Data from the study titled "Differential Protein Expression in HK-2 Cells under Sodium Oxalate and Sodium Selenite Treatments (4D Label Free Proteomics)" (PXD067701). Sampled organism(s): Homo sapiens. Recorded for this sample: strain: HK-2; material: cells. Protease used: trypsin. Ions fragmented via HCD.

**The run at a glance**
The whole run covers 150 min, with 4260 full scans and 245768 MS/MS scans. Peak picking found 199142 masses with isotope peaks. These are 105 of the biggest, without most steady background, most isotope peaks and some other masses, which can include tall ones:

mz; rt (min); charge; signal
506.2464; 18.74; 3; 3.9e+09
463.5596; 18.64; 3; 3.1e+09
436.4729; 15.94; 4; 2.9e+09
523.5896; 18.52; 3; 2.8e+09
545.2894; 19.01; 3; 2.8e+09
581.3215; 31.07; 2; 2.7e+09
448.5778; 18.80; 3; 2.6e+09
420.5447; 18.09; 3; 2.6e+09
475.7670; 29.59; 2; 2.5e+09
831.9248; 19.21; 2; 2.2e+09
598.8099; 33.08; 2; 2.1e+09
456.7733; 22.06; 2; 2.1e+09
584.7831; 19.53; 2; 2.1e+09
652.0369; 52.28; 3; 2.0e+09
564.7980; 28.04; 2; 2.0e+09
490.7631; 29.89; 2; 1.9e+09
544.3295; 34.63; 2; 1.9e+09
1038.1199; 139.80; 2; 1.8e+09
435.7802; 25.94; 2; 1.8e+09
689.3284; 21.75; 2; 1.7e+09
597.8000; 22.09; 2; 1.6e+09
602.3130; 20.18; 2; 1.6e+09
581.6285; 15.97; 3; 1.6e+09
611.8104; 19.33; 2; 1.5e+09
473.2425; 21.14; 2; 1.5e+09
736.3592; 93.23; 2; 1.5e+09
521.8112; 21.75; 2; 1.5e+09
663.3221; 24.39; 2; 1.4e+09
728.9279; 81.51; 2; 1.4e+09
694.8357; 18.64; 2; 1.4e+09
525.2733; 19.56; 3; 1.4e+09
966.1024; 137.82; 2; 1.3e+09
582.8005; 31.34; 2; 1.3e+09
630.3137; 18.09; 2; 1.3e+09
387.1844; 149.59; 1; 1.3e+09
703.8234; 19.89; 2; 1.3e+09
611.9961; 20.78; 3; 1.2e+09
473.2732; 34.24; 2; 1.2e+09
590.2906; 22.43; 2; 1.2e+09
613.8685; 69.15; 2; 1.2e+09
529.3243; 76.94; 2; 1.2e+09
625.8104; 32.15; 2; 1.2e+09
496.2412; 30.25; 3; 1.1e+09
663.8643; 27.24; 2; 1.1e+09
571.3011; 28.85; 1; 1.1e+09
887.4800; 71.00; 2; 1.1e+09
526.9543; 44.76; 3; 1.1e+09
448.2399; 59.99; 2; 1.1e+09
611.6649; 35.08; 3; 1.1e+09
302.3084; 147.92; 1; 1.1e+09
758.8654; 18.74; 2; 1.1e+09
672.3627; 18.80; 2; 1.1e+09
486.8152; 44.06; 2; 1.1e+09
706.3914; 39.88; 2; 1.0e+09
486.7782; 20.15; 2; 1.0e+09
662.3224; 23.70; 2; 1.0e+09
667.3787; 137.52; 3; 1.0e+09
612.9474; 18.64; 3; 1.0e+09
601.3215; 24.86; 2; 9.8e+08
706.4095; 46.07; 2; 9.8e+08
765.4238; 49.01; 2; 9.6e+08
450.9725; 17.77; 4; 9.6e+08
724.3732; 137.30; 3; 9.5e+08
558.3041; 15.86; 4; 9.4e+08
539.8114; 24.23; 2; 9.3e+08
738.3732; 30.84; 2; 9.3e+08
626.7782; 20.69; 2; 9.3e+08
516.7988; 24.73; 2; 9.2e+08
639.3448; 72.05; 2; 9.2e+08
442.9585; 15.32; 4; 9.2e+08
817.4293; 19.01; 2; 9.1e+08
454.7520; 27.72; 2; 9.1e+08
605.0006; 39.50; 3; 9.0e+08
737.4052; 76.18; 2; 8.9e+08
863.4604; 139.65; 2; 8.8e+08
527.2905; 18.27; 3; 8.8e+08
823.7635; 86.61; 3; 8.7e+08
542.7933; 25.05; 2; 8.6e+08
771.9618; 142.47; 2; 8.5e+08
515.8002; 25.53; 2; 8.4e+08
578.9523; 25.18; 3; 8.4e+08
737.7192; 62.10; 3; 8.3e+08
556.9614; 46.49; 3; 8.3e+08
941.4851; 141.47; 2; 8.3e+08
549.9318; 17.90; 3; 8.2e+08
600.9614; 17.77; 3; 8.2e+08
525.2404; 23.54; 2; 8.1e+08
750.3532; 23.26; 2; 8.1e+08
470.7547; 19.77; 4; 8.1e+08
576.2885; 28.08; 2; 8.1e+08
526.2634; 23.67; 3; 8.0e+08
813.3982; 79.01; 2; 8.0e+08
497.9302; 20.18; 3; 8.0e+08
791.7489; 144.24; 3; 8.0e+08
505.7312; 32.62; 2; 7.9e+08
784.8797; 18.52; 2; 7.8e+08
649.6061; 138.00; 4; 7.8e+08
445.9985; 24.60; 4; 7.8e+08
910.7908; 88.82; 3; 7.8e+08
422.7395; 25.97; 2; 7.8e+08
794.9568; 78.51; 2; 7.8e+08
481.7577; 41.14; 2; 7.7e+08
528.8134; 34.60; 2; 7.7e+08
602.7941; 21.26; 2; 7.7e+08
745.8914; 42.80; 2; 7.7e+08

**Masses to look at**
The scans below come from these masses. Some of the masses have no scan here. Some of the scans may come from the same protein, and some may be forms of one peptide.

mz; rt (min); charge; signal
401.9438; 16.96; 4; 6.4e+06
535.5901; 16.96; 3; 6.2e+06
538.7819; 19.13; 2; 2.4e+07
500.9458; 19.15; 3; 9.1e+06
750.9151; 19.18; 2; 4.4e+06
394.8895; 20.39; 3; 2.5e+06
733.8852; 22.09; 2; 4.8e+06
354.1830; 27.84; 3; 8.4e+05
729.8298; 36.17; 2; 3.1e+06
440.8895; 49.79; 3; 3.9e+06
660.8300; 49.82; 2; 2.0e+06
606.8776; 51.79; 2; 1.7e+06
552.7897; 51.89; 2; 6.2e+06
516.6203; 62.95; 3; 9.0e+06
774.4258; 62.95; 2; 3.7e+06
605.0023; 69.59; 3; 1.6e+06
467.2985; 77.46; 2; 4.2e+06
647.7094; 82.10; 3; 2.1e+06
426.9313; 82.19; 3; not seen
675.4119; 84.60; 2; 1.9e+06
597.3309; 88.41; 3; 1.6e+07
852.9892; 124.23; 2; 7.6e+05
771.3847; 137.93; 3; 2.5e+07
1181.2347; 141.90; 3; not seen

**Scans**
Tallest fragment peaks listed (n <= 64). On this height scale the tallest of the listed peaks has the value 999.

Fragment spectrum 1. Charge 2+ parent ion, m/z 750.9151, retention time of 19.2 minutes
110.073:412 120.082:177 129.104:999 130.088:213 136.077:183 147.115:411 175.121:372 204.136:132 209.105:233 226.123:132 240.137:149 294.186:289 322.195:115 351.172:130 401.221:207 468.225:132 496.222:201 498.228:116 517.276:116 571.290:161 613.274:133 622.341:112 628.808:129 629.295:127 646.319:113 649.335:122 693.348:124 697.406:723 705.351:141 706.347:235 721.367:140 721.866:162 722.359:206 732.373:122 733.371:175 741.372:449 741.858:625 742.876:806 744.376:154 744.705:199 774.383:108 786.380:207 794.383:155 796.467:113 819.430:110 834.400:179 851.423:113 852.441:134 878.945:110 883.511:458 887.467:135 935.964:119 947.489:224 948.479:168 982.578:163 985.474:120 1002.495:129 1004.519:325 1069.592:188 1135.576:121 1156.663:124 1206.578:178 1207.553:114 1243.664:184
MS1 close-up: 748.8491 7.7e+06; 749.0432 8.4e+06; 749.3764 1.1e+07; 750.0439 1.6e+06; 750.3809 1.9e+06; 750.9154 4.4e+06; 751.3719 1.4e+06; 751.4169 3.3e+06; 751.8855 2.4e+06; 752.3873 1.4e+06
Peaks accounted for:
175.121: y1
401.221: y3
697.406: y6
796.467: y7
883.511: y8
982.578: y9
1069.592: y10
1156.663: y11
1243.664: y12
622.341: y12(2+)
705.351: b8
240.137: b3-H2O
Peptide matches:
#1 GSISSSVSVPAKPER (0.99)
Protein: Zinc finger CCCH domain-containing protein 14 (ZC3H14, Q6PJT7)

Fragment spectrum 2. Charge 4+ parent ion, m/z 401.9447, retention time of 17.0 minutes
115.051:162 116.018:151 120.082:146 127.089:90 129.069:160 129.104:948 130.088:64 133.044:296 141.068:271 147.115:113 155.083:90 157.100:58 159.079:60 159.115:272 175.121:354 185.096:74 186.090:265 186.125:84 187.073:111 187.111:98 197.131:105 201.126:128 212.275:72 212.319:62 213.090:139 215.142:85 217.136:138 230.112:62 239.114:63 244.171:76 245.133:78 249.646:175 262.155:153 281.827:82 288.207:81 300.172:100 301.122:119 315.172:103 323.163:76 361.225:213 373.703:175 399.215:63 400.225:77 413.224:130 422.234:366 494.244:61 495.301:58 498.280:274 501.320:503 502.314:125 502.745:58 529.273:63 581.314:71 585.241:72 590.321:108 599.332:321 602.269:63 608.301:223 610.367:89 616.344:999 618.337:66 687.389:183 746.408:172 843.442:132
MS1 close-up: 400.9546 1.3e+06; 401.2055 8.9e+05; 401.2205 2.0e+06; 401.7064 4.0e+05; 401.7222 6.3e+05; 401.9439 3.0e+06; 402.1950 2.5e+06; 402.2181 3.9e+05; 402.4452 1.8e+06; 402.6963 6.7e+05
Peaks accounted for:
175.121: y1
262.155: y2
361.225: y3
498.280: y4
249.646: y4(2+)
599.332: y5
300.172: y5(2+)
746.408: y6
373.703: y6(2+)
422.234: y7(2+)
281.827: y7(3+)
608.301: y10(2+)
602.269: b5
581.314: y5-H2O
413.224: y7-H2O(2+)
585.241: b5-NH3
133.044: a1
120.082: imm. F
Peptide matches:
#1 C(cam)TKPDC(cam)PFTHVSR (0.99)
Protein: Zinc finger CCCH domain-containing protein 14 (ZC3H14, Q6PJT7)

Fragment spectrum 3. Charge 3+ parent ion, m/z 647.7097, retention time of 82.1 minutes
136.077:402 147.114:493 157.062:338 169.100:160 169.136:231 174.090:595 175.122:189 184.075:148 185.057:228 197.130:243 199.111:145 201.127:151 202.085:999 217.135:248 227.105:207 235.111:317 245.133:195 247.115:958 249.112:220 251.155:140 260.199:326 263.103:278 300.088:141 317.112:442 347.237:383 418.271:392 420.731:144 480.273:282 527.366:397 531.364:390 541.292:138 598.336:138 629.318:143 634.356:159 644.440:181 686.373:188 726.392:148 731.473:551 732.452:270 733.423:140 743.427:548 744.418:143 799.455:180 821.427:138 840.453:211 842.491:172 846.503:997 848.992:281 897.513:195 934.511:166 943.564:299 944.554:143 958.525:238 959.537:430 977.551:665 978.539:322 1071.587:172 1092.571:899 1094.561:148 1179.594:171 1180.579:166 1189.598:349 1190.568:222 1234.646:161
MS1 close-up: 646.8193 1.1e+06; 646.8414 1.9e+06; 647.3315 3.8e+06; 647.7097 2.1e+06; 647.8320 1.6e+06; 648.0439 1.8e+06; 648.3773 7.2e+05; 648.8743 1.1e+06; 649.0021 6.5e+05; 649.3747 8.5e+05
Peaks accounted for:
147.114: y1
260.199: y2
743.427: y7
842.491: y8
943.564: y9
1071.587: y10
1234.646: y11
686.373: y12(2+)
799.455: y14(2+)
848.992: y15(2+)
897.513: y16(2+)
726.392: y7-NH3
541.292: b9-H2O(2+)
634.356: b11-H2O(2+)
217.135: a2
136.077: imm. Y
Peptide matches:
#1 FPVLLHYQTVSEPAVIK (0.99)
Protein: HBS1-like protein (HBS1L, Q9Y450)

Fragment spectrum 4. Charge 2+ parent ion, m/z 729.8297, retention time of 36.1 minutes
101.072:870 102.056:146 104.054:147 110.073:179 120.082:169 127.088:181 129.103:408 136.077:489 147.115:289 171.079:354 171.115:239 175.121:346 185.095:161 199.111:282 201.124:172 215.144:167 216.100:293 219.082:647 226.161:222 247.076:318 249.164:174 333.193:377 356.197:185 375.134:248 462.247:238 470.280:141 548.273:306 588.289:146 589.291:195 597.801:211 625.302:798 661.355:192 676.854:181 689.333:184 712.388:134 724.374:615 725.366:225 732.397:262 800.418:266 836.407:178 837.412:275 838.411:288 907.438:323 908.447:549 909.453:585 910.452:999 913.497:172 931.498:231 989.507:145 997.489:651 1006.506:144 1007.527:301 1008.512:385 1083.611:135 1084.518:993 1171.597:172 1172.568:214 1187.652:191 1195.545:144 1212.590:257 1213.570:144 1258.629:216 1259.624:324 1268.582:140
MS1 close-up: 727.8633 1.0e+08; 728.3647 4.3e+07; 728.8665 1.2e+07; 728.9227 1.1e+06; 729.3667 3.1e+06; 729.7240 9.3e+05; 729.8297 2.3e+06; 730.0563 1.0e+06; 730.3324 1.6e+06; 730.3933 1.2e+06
Peaks accounted for:
175.121: y1
333.193: y3
625.302: y5
724.374: y6
910.452: y7
997.489: y8
1084.518: y9
1212.590: y10
247.076: b2
375.134: b3
1195.545: y10-NH3
219.082: a2
101.072: imm. Q
102.056: imm. E
104.054: imm. M
136.077: imm. Y
Peptide matches:
#1 DMQSSWVYETGR (0.99)
Protein: Zinc finger CCCH domain-containing protein 14 (ZC3H14, Q6PJT7)

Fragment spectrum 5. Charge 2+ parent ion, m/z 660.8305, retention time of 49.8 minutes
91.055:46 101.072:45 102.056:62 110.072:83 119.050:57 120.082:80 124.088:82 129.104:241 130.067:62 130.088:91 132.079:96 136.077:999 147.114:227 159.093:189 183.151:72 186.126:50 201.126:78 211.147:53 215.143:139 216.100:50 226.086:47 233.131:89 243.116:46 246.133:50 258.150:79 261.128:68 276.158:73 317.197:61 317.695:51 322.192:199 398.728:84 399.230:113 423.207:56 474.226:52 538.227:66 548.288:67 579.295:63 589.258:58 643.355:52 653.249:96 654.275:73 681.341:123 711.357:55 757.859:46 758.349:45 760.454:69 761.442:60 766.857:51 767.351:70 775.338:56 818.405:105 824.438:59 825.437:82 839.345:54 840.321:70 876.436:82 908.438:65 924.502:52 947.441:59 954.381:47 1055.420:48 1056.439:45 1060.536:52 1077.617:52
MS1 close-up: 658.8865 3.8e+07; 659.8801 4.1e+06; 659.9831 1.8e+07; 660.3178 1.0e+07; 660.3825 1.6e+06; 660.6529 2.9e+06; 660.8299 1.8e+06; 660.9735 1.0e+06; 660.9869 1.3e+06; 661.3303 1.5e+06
Peaks accounted for:
322.192: y2
681.341: y5
818.405: y6
947.441: y7
474.226: y7(2+)
1060.536: y8
579.295: y9(2+)
261.128: b2
243.116: b2-H2O
233.131: a2
102.056: imm. E
110.072: imm. H
120.082: imm. F
136.077: imm. Y
Peptide matches:
#1 YPLEHPFDFR (0.99)
Protein: Sphingosine-1-phosphate lyase 1 (SGPL1, O95470)

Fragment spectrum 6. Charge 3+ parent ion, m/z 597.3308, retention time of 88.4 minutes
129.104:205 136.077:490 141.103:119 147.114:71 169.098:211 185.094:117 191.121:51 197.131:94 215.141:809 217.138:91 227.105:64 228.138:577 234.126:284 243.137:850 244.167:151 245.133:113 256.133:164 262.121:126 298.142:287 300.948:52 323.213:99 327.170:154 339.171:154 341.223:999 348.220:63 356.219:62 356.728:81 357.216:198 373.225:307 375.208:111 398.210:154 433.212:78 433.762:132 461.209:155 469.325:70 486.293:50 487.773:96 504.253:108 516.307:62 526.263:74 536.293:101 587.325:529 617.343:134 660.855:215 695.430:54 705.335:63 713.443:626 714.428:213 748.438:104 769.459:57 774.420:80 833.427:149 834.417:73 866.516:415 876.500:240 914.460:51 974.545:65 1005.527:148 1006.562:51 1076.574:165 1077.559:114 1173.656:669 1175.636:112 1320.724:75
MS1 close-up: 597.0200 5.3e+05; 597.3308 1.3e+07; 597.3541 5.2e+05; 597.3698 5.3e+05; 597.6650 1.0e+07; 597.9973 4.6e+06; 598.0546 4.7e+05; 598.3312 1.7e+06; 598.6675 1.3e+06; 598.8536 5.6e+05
Peaks accounted for:
147.114: y1
244.167: y2
341.223: y3
469.325: y4
713.443: y6
357.216: y6(2+)
876.500: y7
1005.527: y8
1076.574: y9
1173.656: y10
587.325: y10(2+)
1320.724: y11
660.855: y11(2+)
774.420: y13(2+)
243.137: b2
356.219: b3
617.343: b5
914.460: b8
129.104: y1-H2O
215.141: a2
141.103: int(PA-CO)
169.098: int(PA)
228.138: int(IN)
234.126: int(NF-CO)
262.121: int(NF)
298.142: int(PAE)
373.225: int(PFK)
461.209: int(PAEY)
536.293: int(YPFK)
136.077: imm. Y
Peptide matches:
#1 IEINFPAEYPFKPPK (0.99)
Protein: Ubiquitin-conjugating enzyme E2 L3 (UBE2L3, P68036)

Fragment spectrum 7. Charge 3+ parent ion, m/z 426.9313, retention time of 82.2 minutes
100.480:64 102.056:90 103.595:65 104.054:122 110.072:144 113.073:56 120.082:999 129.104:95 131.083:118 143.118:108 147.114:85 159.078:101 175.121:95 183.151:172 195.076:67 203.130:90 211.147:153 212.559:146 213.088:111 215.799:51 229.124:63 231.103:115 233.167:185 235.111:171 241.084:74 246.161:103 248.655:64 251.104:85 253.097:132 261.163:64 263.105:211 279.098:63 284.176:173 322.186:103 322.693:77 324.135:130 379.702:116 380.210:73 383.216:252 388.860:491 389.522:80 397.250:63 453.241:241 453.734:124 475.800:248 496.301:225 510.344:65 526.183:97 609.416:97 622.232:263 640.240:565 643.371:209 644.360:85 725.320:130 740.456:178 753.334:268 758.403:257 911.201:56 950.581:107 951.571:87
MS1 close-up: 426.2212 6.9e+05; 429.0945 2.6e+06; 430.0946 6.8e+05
Peaks accounted for:
147.114: y1
284.176: y2
510.344: y4
609.416: y5
740.456: y6
950.581: y8
475.800: y8(2+)
159.078: b2
129.104: y1-H2O
131.083: a2
104.054: imm. M
110.072: imm. H
Peptide matches:
#1 ASGLPLMVIIHK (0.98)
Protein: Thioredoxin domain-containing protein 12 (TXNDC12, O95881)

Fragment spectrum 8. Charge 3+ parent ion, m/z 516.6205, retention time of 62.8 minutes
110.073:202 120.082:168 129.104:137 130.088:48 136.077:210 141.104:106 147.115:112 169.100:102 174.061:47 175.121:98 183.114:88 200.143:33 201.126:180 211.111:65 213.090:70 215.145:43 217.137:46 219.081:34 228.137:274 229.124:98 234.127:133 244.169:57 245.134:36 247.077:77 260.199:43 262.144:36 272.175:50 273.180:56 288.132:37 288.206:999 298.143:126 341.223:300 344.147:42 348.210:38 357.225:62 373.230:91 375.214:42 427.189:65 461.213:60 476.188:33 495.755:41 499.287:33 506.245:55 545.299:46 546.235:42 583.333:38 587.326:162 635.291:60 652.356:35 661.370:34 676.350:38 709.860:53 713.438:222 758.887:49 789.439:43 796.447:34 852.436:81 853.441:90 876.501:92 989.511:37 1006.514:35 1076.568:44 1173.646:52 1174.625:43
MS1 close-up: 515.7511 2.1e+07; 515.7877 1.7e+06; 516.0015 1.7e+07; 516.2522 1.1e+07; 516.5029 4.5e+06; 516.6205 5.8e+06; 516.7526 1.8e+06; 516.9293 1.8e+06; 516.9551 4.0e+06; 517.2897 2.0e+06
Compared with scan 6, the neutral mass is about 242.13 Da lighter. The peaks in common include scan 6's y1, y2, y3, y6, y6(2+), y7, y10 and y10(2+). Moved by the same mass: that scan's b5 to 375.214 (b3 here).
Peaks accounted for:
147.115: y1
244.169: y2
341.223: y3
713.438: y6
357.225: y6(2+)
876.501: y7
1173.646: y10
587.326: y10(2+)
228.137: b2
375.214: b3
129.104: y1-H2O
130.088: y1-NH3
652.356: y11-NH3(2+)
211.111: b2-NH3
200.143: a2
298.143: int(PAE)
373.230: int(PFK)
120.082: imm. F
136.077: imm. Y
Peptide matches:
#1 INFPAEYPFKPPK (0.99)
Protein: Ubiquitin-conjugating enzyme E2 L3 (UBE2L3, P68036)

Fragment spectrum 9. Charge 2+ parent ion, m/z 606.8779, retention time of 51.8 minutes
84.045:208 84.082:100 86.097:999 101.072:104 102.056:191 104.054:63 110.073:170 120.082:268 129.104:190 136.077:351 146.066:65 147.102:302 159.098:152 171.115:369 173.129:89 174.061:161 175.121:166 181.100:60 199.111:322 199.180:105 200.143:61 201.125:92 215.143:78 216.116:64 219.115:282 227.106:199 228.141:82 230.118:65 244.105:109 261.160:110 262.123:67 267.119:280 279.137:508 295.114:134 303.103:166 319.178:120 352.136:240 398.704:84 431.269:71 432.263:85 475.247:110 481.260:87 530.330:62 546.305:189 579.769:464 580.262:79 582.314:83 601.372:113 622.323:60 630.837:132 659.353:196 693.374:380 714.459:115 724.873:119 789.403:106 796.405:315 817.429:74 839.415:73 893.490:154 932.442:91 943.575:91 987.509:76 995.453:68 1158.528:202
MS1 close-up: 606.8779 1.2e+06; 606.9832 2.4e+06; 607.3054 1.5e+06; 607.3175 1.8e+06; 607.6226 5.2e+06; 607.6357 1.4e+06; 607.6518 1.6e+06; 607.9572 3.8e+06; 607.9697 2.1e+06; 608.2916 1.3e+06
Peaks accounted for:
261.160: y2
431.269: y4
530.330: y5
601.372: y6
714.459: y7
943.575: y9
171.115: b2
129.104: y1-H2O
84.045: imm. Q-NH3
84.082: imm. K-NH3
86.097: imm. L/I
101.072: imm. Q
Peptide matches:
#1 LGVTQLAVAVNK (0.90)
Protein: HBS1-like protein (HBS1L, Q9Y450)

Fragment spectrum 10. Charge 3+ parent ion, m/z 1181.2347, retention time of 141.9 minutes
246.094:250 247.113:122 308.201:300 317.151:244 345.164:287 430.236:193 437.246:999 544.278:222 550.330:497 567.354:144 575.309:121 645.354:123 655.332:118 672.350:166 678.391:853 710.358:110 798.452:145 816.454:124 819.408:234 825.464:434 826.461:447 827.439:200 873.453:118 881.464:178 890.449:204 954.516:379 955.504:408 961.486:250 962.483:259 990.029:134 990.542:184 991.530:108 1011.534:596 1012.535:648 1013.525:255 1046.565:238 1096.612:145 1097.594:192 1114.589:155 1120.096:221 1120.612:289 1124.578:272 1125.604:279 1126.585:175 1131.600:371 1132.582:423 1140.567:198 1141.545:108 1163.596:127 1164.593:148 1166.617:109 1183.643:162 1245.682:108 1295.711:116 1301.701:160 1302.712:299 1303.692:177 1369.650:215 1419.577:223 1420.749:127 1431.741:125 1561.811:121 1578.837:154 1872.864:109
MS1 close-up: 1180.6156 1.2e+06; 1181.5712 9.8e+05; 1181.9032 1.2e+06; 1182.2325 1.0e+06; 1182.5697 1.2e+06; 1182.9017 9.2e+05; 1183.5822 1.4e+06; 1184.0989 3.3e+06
Peaks accounted for:
961.486: y8
1163.596: y20(2+)
246.094: b2
962.483: y8 13C
Peptide matches:
#1 MNEGAPGDSDLETEARVPWSIMGHC(cam)LRTGQAR (0.35)
#2 none of these (0.65)

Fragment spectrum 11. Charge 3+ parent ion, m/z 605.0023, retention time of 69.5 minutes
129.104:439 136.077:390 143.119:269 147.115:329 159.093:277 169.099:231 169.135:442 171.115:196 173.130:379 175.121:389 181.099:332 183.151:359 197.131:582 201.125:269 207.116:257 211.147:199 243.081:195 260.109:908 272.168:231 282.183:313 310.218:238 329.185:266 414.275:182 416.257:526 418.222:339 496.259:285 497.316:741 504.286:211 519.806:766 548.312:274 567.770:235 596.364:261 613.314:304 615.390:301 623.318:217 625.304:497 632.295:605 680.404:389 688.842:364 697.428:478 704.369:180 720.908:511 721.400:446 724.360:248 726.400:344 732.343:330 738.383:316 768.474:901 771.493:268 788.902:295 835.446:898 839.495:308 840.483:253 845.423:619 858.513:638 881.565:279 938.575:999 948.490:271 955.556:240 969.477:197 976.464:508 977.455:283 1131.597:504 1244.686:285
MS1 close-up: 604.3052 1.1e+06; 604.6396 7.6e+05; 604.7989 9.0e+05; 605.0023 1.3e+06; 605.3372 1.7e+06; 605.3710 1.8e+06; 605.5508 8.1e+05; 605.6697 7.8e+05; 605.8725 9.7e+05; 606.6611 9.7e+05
Peaks accounted for:
147.115: y1
416.257: y4
1131.597: y10
1244.686: y11
720.908: y13(2+)
260.109: b2
840.483: b8
129.104: y1-H2O
159.093: imm. W
Peptide matches:
#1 VC(cam)LPVISAENWKPATK (0.90)
Protein: Ubiquitin-conjugating enzyme E2 L3 (UBE2L3, P68036) (or a close relative)

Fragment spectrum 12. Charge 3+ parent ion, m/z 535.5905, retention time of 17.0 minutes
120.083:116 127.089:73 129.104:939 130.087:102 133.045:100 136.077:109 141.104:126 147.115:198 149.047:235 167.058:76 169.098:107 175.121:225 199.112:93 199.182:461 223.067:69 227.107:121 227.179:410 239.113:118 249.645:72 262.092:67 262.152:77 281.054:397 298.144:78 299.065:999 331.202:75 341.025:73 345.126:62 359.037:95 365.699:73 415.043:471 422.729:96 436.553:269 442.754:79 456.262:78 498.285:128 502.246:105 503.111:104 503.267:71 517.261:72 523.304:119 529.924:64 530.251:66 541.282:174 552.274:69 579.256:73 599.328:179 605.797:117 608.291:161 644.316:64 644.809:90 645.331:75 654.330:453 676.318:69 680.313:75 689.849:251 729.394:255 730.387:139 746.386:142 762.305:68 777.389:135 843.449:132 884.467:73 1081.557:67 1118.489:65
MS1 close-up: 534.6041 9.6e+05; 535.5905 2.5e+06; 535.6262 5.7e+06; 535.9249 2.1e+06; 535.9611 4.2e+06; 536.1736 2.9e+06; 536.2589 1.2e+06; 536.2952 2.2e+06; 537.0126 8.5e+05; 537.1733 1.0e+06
The same neutral mass as scan 2, in a different charge state and at about the same time. The peaks in common include scan 2's y1, y2, y4, y4(2+), y5 and y10(2+).
Peaks accounted for:
175.121: y1
262.152: y2
498.285: y4
249.645: y4(2+)
599.328: y5
746.386: y6
843.449: y7
502.246: y8(2+)
1118.489: y9
608.291: y10(2+)
262.092: b2
762.305: b6
133.045: a1
120.083: imm. F
Peptide matches:
#1 C(cam)TKPDC(cam)PFTHVSR (0.99)
Protein: Zinc finger CCCH domain-containing protein 14 (ZC3H14, Q6PJT7)

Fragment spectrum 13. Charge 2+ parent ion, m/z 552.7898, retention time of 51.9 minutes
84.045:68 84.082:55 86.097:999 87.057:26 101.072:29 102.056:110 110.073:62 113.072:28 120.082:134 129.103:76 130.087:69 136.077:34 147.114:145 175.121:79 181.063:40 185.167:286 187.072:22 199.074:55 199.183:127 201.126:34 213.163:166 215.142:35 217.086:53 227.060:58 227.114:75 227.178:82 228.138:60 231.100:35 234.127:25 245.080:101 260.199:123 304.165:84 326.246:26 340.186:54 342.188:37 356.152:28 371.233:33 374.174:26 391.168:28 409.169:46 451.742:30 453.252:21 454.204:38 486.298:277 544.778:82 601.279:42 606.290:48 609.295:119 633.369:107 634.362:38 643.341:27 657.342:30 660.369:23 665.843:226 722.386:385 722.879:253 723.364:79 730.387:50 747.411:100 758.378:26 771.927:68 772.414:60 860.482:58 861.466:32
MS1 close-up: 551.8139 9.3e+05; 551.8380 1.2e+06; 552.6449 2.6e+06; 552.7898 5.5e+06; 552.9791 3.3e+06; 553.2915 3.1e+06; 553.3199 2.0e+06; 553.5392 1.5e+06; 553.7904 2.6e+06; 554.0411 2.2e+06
Peaks accounted for:
147.114: y1
260.199: y2
486.298: y4
633.369: y5
747.411: y6
245.080: b2
129.103: y1-H2O
130.087: y1-NH3
371.233: y3-H2O
730.387: y6-NH3
102.056: a1
217.086: a2
228.138: int(LN)
374.174: int(FPE)
84.045: imm. E-H2O
84.082: imm. K-NH3
86.097: imm. L/I
87.057: imm. N
120.082: imm. F
Peptide matches:
#1 EDLNFPEIK (0.99)
Protein: Nucleolar complex protein 2 homolog (NOC2L, Q9Y3T9)

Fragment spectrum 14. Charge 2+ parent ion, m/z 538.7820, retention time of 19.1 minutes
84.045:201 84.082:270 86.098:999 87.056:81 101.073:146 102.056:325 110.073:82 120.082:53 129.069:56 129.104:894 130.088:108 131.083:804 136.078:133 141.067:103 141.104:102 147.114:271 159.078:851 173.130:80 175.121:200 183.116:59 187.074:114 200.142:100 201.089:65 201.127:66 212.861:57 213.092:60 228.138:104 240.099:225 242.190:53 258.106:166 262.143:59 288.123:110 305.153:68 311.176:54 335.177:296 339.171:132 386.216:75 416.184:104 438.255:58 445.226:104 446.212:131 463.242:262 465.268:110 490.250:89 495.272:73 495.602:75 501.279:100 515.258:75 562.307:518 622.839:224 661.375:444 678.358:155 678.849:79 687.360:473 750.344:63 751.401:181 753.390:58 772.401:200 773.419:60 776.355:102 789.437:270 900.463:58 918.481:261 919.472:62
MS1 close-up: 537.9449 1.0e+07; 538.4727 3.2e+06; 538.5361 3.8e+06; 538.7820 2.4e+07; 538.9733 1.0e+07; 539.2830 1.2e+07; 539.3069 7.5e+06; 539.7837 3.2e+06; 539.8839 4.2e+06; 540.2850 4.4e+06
Peaks accounted for:
147.114: y1
335.177: y3
463.242: y4
562.307: y5
661.375: y6
789.437: y7
918.481: y8
159.078: b2
288.123: b3
416.184: b4
515.258: b5
129.104: y1-H2O
130.088: y1-NH3
445.226: y4-H2O
446.212: y4-NH3
772.401: y7-NH3
900.463: y8-H2O
141.067: b2-H2O
131.083: a2
84.045: imm. E-H2O
84.082: imm. K-NH3
101.073: imm. Q
102.056: imm. E
Peptide matches:
#1 SAEQVVQGMK (0.99)
Protein: Thioredoxin domain-containing protein 12 (TXNDC12, O95881)

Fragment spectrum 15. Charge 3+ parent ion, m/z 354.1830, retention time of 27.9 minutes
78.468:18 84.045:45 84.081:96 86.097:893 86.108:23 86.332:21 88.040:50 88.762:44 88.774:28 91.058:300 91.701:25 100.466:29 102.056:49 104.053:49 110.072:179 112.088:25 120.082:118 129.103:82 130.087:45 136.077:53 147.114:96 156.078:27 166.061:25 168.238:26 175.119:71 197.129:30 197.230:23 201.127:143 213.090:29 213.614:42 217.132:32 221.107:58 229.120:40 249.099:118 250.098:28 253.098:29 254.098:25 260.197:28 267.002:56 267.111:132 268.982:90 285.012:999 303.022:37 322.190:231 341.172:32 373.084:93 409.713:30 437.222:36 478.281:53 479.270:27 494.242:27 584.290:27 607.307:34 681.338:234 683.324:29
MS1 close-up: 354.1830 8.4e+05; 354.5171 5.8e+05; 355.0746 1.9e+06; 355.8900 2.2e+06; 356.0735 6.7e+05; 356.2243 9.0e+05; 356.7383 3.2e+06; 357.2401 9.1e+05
Peaks accounted for:
175.119: y1
322.190: y2
437.222: y3
584.290: y4
681.338: y5
341.172: y5(2+)
84.045: imm. E-H2O
86.097: imm. L/I
88.040: imm. D
102.056: imm. E
110.072: imm. H
112.088: imm. R-NH3
120.082: imm. F
Peptide matches:
#1 LEHPFDFR (0.98)
Protein: Sphingosine-1-phosphate lyase 1 (SGPL1, O95470)

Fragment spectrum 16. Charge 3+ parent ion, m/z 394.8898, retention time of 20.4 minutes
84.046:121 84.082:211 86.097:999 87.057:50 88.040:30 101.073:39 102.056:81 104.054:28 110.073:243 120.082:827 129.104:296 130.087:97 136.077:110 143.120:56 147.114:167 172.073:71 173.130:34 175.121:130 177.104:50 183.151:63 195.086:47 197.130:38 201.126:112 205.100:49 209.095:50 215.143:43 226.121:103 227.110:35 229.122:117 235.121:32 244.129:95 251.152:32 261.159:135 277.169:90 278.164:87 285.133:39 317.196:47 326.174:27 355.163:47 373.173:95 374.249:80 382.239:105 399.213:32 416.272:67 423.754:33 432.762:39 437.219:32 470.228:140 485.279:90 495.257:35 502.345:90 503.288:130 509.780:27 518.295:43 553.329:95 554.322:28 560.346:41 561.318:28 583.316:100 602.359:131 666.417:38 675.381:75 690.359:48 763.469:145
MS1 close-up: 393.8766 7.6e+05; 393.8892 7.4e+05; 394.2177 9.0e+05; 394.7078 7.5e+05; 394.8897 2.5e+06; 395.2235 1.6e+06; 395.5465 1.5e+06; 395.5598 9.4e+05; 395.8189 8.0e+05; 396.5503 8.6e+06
Peaks accounted for:
175.121: y1
317.196: y3
416.272: y4
553.329: y5
277.169: y5(2+)
666.417: y6
763.469: y7
382.239: y7(2+)
432.762: y8(2+)
518.295: y10(2+)
205.100: b2
423.754: y8-H2O(2+)
509.780: y10-NH3(2+)
177.104: a2
172.073: int(GN)
251.152: int(LH)
86.097: imm. L/I
87.057: imm. N
110.073: imm. H
120.082: imm. F
Peptide matches:
#1 FGNTPLHVAAR (0.99)
Protein: Serine/threonine-protein phosphatase 6 regulatory ankyrin repeat subunit C (ANKRD52, Q8NB46)

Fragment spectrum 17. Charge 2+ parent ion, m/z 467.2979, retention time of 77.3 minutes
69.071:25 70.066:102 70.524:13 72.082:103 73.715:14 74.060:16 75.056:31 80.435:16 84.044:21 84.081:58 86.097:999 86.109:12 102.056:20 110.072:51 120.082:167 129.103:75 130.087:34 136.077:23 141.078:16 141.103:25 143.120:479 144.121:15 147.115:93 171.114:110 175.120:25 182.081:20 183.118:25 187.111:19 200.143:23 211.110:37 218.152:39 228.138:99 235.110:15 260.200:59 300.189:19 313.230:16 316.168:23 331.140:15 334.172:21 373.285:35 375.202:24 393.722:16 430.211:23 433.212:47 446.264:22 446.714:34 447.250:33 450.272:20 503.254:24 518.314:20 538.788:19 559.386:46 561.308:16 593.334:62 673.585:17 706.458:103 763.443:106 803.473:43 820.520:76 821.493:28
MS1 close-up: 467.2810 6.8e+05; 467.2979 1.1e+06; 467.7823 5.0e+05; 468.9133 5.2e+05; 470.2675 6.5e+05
Peaks accounted for:
147.115: y1
260.200: y2
373.285: y3
559.386: y5
706.458: y6
228.138: b2
375.202: b3
561.308: b5
129.103: y1-H2O
130.087: y1-NH3
803.473: y7-NH3
211.110: b2-NH3
200.143: a2
187.111: int(SV)
235.110: int(FS)
72.082: imm. V
84.081: imm. K-NH3
86.097: imm. L/I
120.082: imm. F
Peptide matches:
#1 INFSVILK (0.95)
Protein: Nucleolar complex protein 2 homolog (NOC2L, Q9Y3T9)

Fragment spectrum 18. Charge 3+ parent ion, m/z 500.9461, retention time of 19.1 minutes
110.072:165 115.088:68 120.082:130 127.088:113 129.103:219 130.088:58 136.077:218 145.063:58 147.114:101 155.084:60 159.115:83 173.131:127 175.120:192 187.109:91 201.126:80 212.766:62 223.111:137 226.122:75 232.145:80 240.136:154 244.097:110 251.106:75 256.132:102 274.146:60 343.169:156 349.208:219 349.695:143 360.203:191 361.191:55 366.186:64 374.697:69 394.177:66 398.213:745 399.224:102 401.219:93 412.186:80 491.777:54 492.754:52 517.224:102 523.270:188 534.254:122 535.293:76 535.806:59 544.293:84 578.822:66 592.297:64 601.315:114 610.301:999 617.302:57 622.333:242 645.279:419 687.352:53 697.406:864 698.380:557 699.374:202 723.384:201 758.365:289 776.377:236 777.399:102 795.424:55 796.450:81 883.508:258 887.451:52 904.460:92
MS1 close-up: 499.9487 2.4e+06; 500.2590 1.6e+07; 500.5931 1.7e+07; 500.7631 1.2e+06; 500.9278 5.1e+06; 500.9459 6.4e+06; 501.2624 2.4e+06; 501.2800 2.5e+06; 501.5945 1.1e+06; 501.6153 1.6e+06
Same neutral mass as scan 1, in a different charge state and at about the same time. The peaks in common include scan 1's y1, y3, y6, y8 and y12(2+).
Peaks accounted for:
175.120: y1
401.219: y3
697.406: y6
349.208: y6(2+)
883.508: y8
535.293: y10(2+)
578.822: y11(2+)
622.333: y12(2+)
145.063: b2
240.136: b3-H2O
Peptide matches:
#1 GSISSSVSVPAKPER (0.99)
Protein: Zinc finger CCCH domain-containing protein 14 (ZC3H14, Q6PJT7)

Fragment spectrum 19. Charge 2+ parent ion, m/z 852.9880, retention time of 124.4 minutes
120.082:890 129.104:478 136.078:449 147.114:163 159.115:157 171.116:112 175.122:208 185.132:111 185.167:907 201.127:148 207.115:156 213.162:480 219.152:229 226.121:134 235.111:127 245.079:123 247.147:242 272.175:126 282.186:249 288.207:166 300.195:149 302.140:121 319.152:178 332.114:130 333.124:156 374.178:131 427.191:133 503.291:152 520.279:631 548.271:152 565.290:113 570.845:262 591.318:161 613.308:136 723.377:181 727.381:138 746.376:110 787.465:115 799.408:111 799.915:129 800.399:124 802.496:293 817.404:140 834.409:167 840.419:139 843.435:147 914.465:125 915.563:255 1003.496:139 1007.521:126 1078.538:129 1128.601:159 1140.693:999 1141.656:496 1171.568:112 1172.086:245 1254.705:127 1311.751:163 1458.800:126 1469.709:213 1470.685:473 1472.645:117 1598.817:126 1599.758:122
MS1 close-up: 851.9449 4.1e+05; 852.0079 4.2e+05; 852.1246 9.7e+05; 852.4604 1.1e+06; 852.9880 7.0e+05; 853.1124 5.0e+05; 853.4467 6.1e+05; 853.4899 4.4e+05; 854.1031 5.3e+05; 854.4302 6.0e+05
Peaks accounted for:
175.122: y1
503.291: y5
802.496: y8
915.563: y9
1140.693: y11
570.845: y11(2+)
1254.705: y12
1311.751: y13
1458.800: y14
247.147: b2
565.290: b5
219.152: a2
300.195: int(LSV)
120.082: imm. F
Peptide matches:
#1 FVFGNPQLSVIALGSR (0.90)
Protein: Sphingosine-1-phosphate lyase 1 (SGPL1, O95470)

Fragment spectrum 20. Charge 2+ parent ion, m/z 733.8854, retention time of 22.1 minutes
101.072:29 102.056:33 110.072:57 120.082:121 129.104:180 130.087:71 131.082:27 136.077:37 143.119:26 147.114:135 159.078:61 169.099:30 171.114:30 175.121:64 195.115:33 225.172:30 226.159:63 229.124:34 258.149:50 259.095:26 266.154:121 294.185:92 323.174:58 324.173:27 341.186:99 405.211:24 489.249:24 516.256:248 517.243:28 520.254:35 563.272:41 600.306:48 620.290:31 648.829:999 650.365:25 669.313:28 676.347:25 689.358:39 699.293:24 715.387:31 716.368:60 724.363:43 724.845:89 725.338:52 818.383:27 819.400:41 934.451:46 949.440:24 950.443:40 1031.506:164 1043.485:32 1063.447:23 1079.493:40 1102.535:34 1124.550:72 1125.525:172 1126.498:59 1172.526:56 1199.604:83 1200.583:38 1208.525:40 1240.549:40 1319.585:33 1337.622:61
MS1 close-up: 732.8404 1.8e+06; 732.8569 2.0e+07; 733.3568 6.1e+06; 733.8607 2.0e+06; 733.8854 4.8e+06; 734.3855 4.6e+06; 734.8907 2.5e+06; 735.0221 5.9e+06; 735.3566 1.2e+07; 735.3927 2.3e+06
Peaks accounted for:
175.121: y1
934.451: y8
1031.506: y9
516.256: y9(2+)
1102.535: y10
1199.604: y11
600.306: y11(2+)
648.829: y12(2+)
171.114: b2
143.119: a2
266.154: int(APP)
101.072: imm. Q
Peptide matches:
#1 VAPPAPPSSSQLC(cam)R (0.90)
Protein: Zinc finger CCCH domain-containing protein 14 (ZC3H14, Q6PJT7)

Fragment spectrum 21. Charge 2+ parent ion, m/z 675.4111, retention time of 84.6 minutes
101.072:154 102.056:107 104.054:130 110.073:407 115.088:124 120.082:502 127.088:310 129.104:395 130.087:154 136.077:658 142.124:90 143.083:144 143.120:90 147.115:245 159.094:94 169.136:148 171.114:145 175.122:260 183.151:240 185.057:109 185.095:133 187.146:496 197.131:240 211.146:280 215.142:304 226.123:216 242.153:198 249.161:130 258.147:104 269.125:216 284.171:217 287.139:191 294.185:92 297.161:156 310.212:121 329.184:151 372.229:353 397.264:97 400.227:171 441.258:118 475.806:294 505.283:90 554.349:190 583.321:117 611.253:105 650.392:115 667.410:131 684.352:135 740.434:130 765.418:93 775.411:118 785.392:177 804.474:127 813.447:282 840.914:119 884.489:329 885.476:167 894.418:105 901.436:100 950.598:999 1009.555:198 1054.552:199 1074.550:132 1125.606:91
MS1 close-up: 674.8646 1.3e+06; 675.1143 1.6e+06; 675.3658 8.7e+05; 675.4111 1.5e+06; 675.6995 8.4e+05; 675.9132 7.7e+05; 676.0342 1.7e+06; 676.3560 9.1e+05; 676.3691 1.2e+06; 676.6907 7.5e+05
Compared with scan 7, this peptide measures about 71.04 Da heavier. The peaks in common include scan 7's y1, y2, y8 and y8(2+).
Peaks accounted for:
147.115: y1
284.171: y2
397.264: y3
950.598: y8
475.806: y8(2+)
143.083: b2
287.139: b4
400.227: b5
129.104: y1-H2O
130.087: y1-NH3
269.125: b4-H2O
115.088: a2
372.229: a5
258.147: int(SGL)
329.184: int(ASGL)
441.258: int(PLMV)
104.054: imm. M
110.073: imm. H
Peptide matches:
#1 AASGLPLMVIIHK (0.70)
#2 none of these (0.30)
Protein: Thioredoxin domain-containing protein 12 (TXNDC12, O95881), if the peptide is right

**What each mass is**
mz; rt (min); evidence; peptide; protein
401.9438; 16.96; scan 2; C(cam)TKPDC(cam)PFTHVSR; ZC3H14
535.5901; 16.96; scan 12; C(cam)TKPDC(cam)PFTHVSR; ZC3H14
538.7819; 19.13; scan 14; SAEQVVQGMK; TXNDC12
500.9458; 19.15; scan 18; GSISSSVSVPAKPER; ZC3H14
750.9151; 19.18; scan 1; GSISSSVSVPAKPER; ZC3H14
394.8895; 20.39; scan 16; FGNTPLHVAAR; ANKRD52
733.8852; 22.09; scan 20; VAPPAPPSSSQLC(cam)R; ZC3H14
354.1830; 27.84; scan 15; LEHPFDFR; SGPL1
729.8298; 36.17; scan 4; DMQSSWVYETGR; ZC3H14
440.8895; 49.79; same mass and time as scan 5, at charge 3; YPLEHPFDFR; SGPL1
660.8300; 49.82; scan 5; YPLEHPFDFR; SGPL1
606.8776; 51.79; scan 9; LGVTQLAVAVNK; HBS1L
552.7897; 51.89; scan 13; EDLNFPEIK; NOC2L
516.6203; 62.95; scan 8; INFPAEYPFKPPK; UBE2L3
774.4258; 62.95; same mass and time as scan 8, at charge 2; INFPAEYPFKPPK; UBE2L3
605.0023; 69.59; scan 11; VC(cam)LPVISAENWKPATK; UBE2L3 (or a close relative)
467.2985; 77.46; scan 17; INFSVILK; NOC2L
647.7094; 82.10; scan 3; FPVLLHYQTVSEPAVIK; HBS1L
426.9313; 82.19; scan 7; ASGLPLMVIIHK; TXNDC12
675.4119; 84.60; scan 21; AASGLPLMVIIHK (uncertain); TXNDC12, if the peptide is right
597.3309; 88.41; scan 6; IEINFPAEYPFKPPK; UBE2L3
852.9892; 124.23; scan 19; FVFGNPQLSVIALGSR; SGPL1
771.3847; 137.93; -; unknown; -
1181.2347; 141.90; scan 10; MNEGAPGDSDLETEARVPWSIMGHC(cam)LRTGQAR (only a guess); -

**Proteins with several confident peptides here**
- Scans 1, 2, 4, 12, 18 and 20: 4 peptides of Zinc finger CCCH domain-containing protein 14 (ZC3H14, Q6PJT7). These scans cover residues 248-259, 326-340, 647-659 and 670-683 of its 736 residues.
- Scans 3 and 9: 2 peptides of HBS1-like protein (HBS1L, Q9Y450). These scans cover residues 396-407 and 598-614 of its 684 residues.
- Scans 5, 15 and 19: 3 peptides of Sphingosine-1-phosphate lyase 1 (SGPL1, O95470). These scans cover residues 331-340 and 441-456 of its 568 residues.
- Scans 6, 8 and 11: 3 peptides of Ubiquitin-conjugating enzyme E2 L3 (UBE2L3, P68036). These scans cover residues 53-67 and 85-100 of its 154 residues. 1 of the peptides could also come from a close relative.
- Scans 7 and 14: 2 peptides of Thioredoxin domain-containing protein 12 (TXNDC12, O95881). These scans cover residues 52-63 and 143-152 of its 172 residues. Scan 21 may belong here too.
- Scans 13 and 17: 2 peptides of Nucleolar complex protein 2 homolog (NOC2L, Q9Y3T9). These scans cover residues 500-507 and 641-649 of its 749 residues.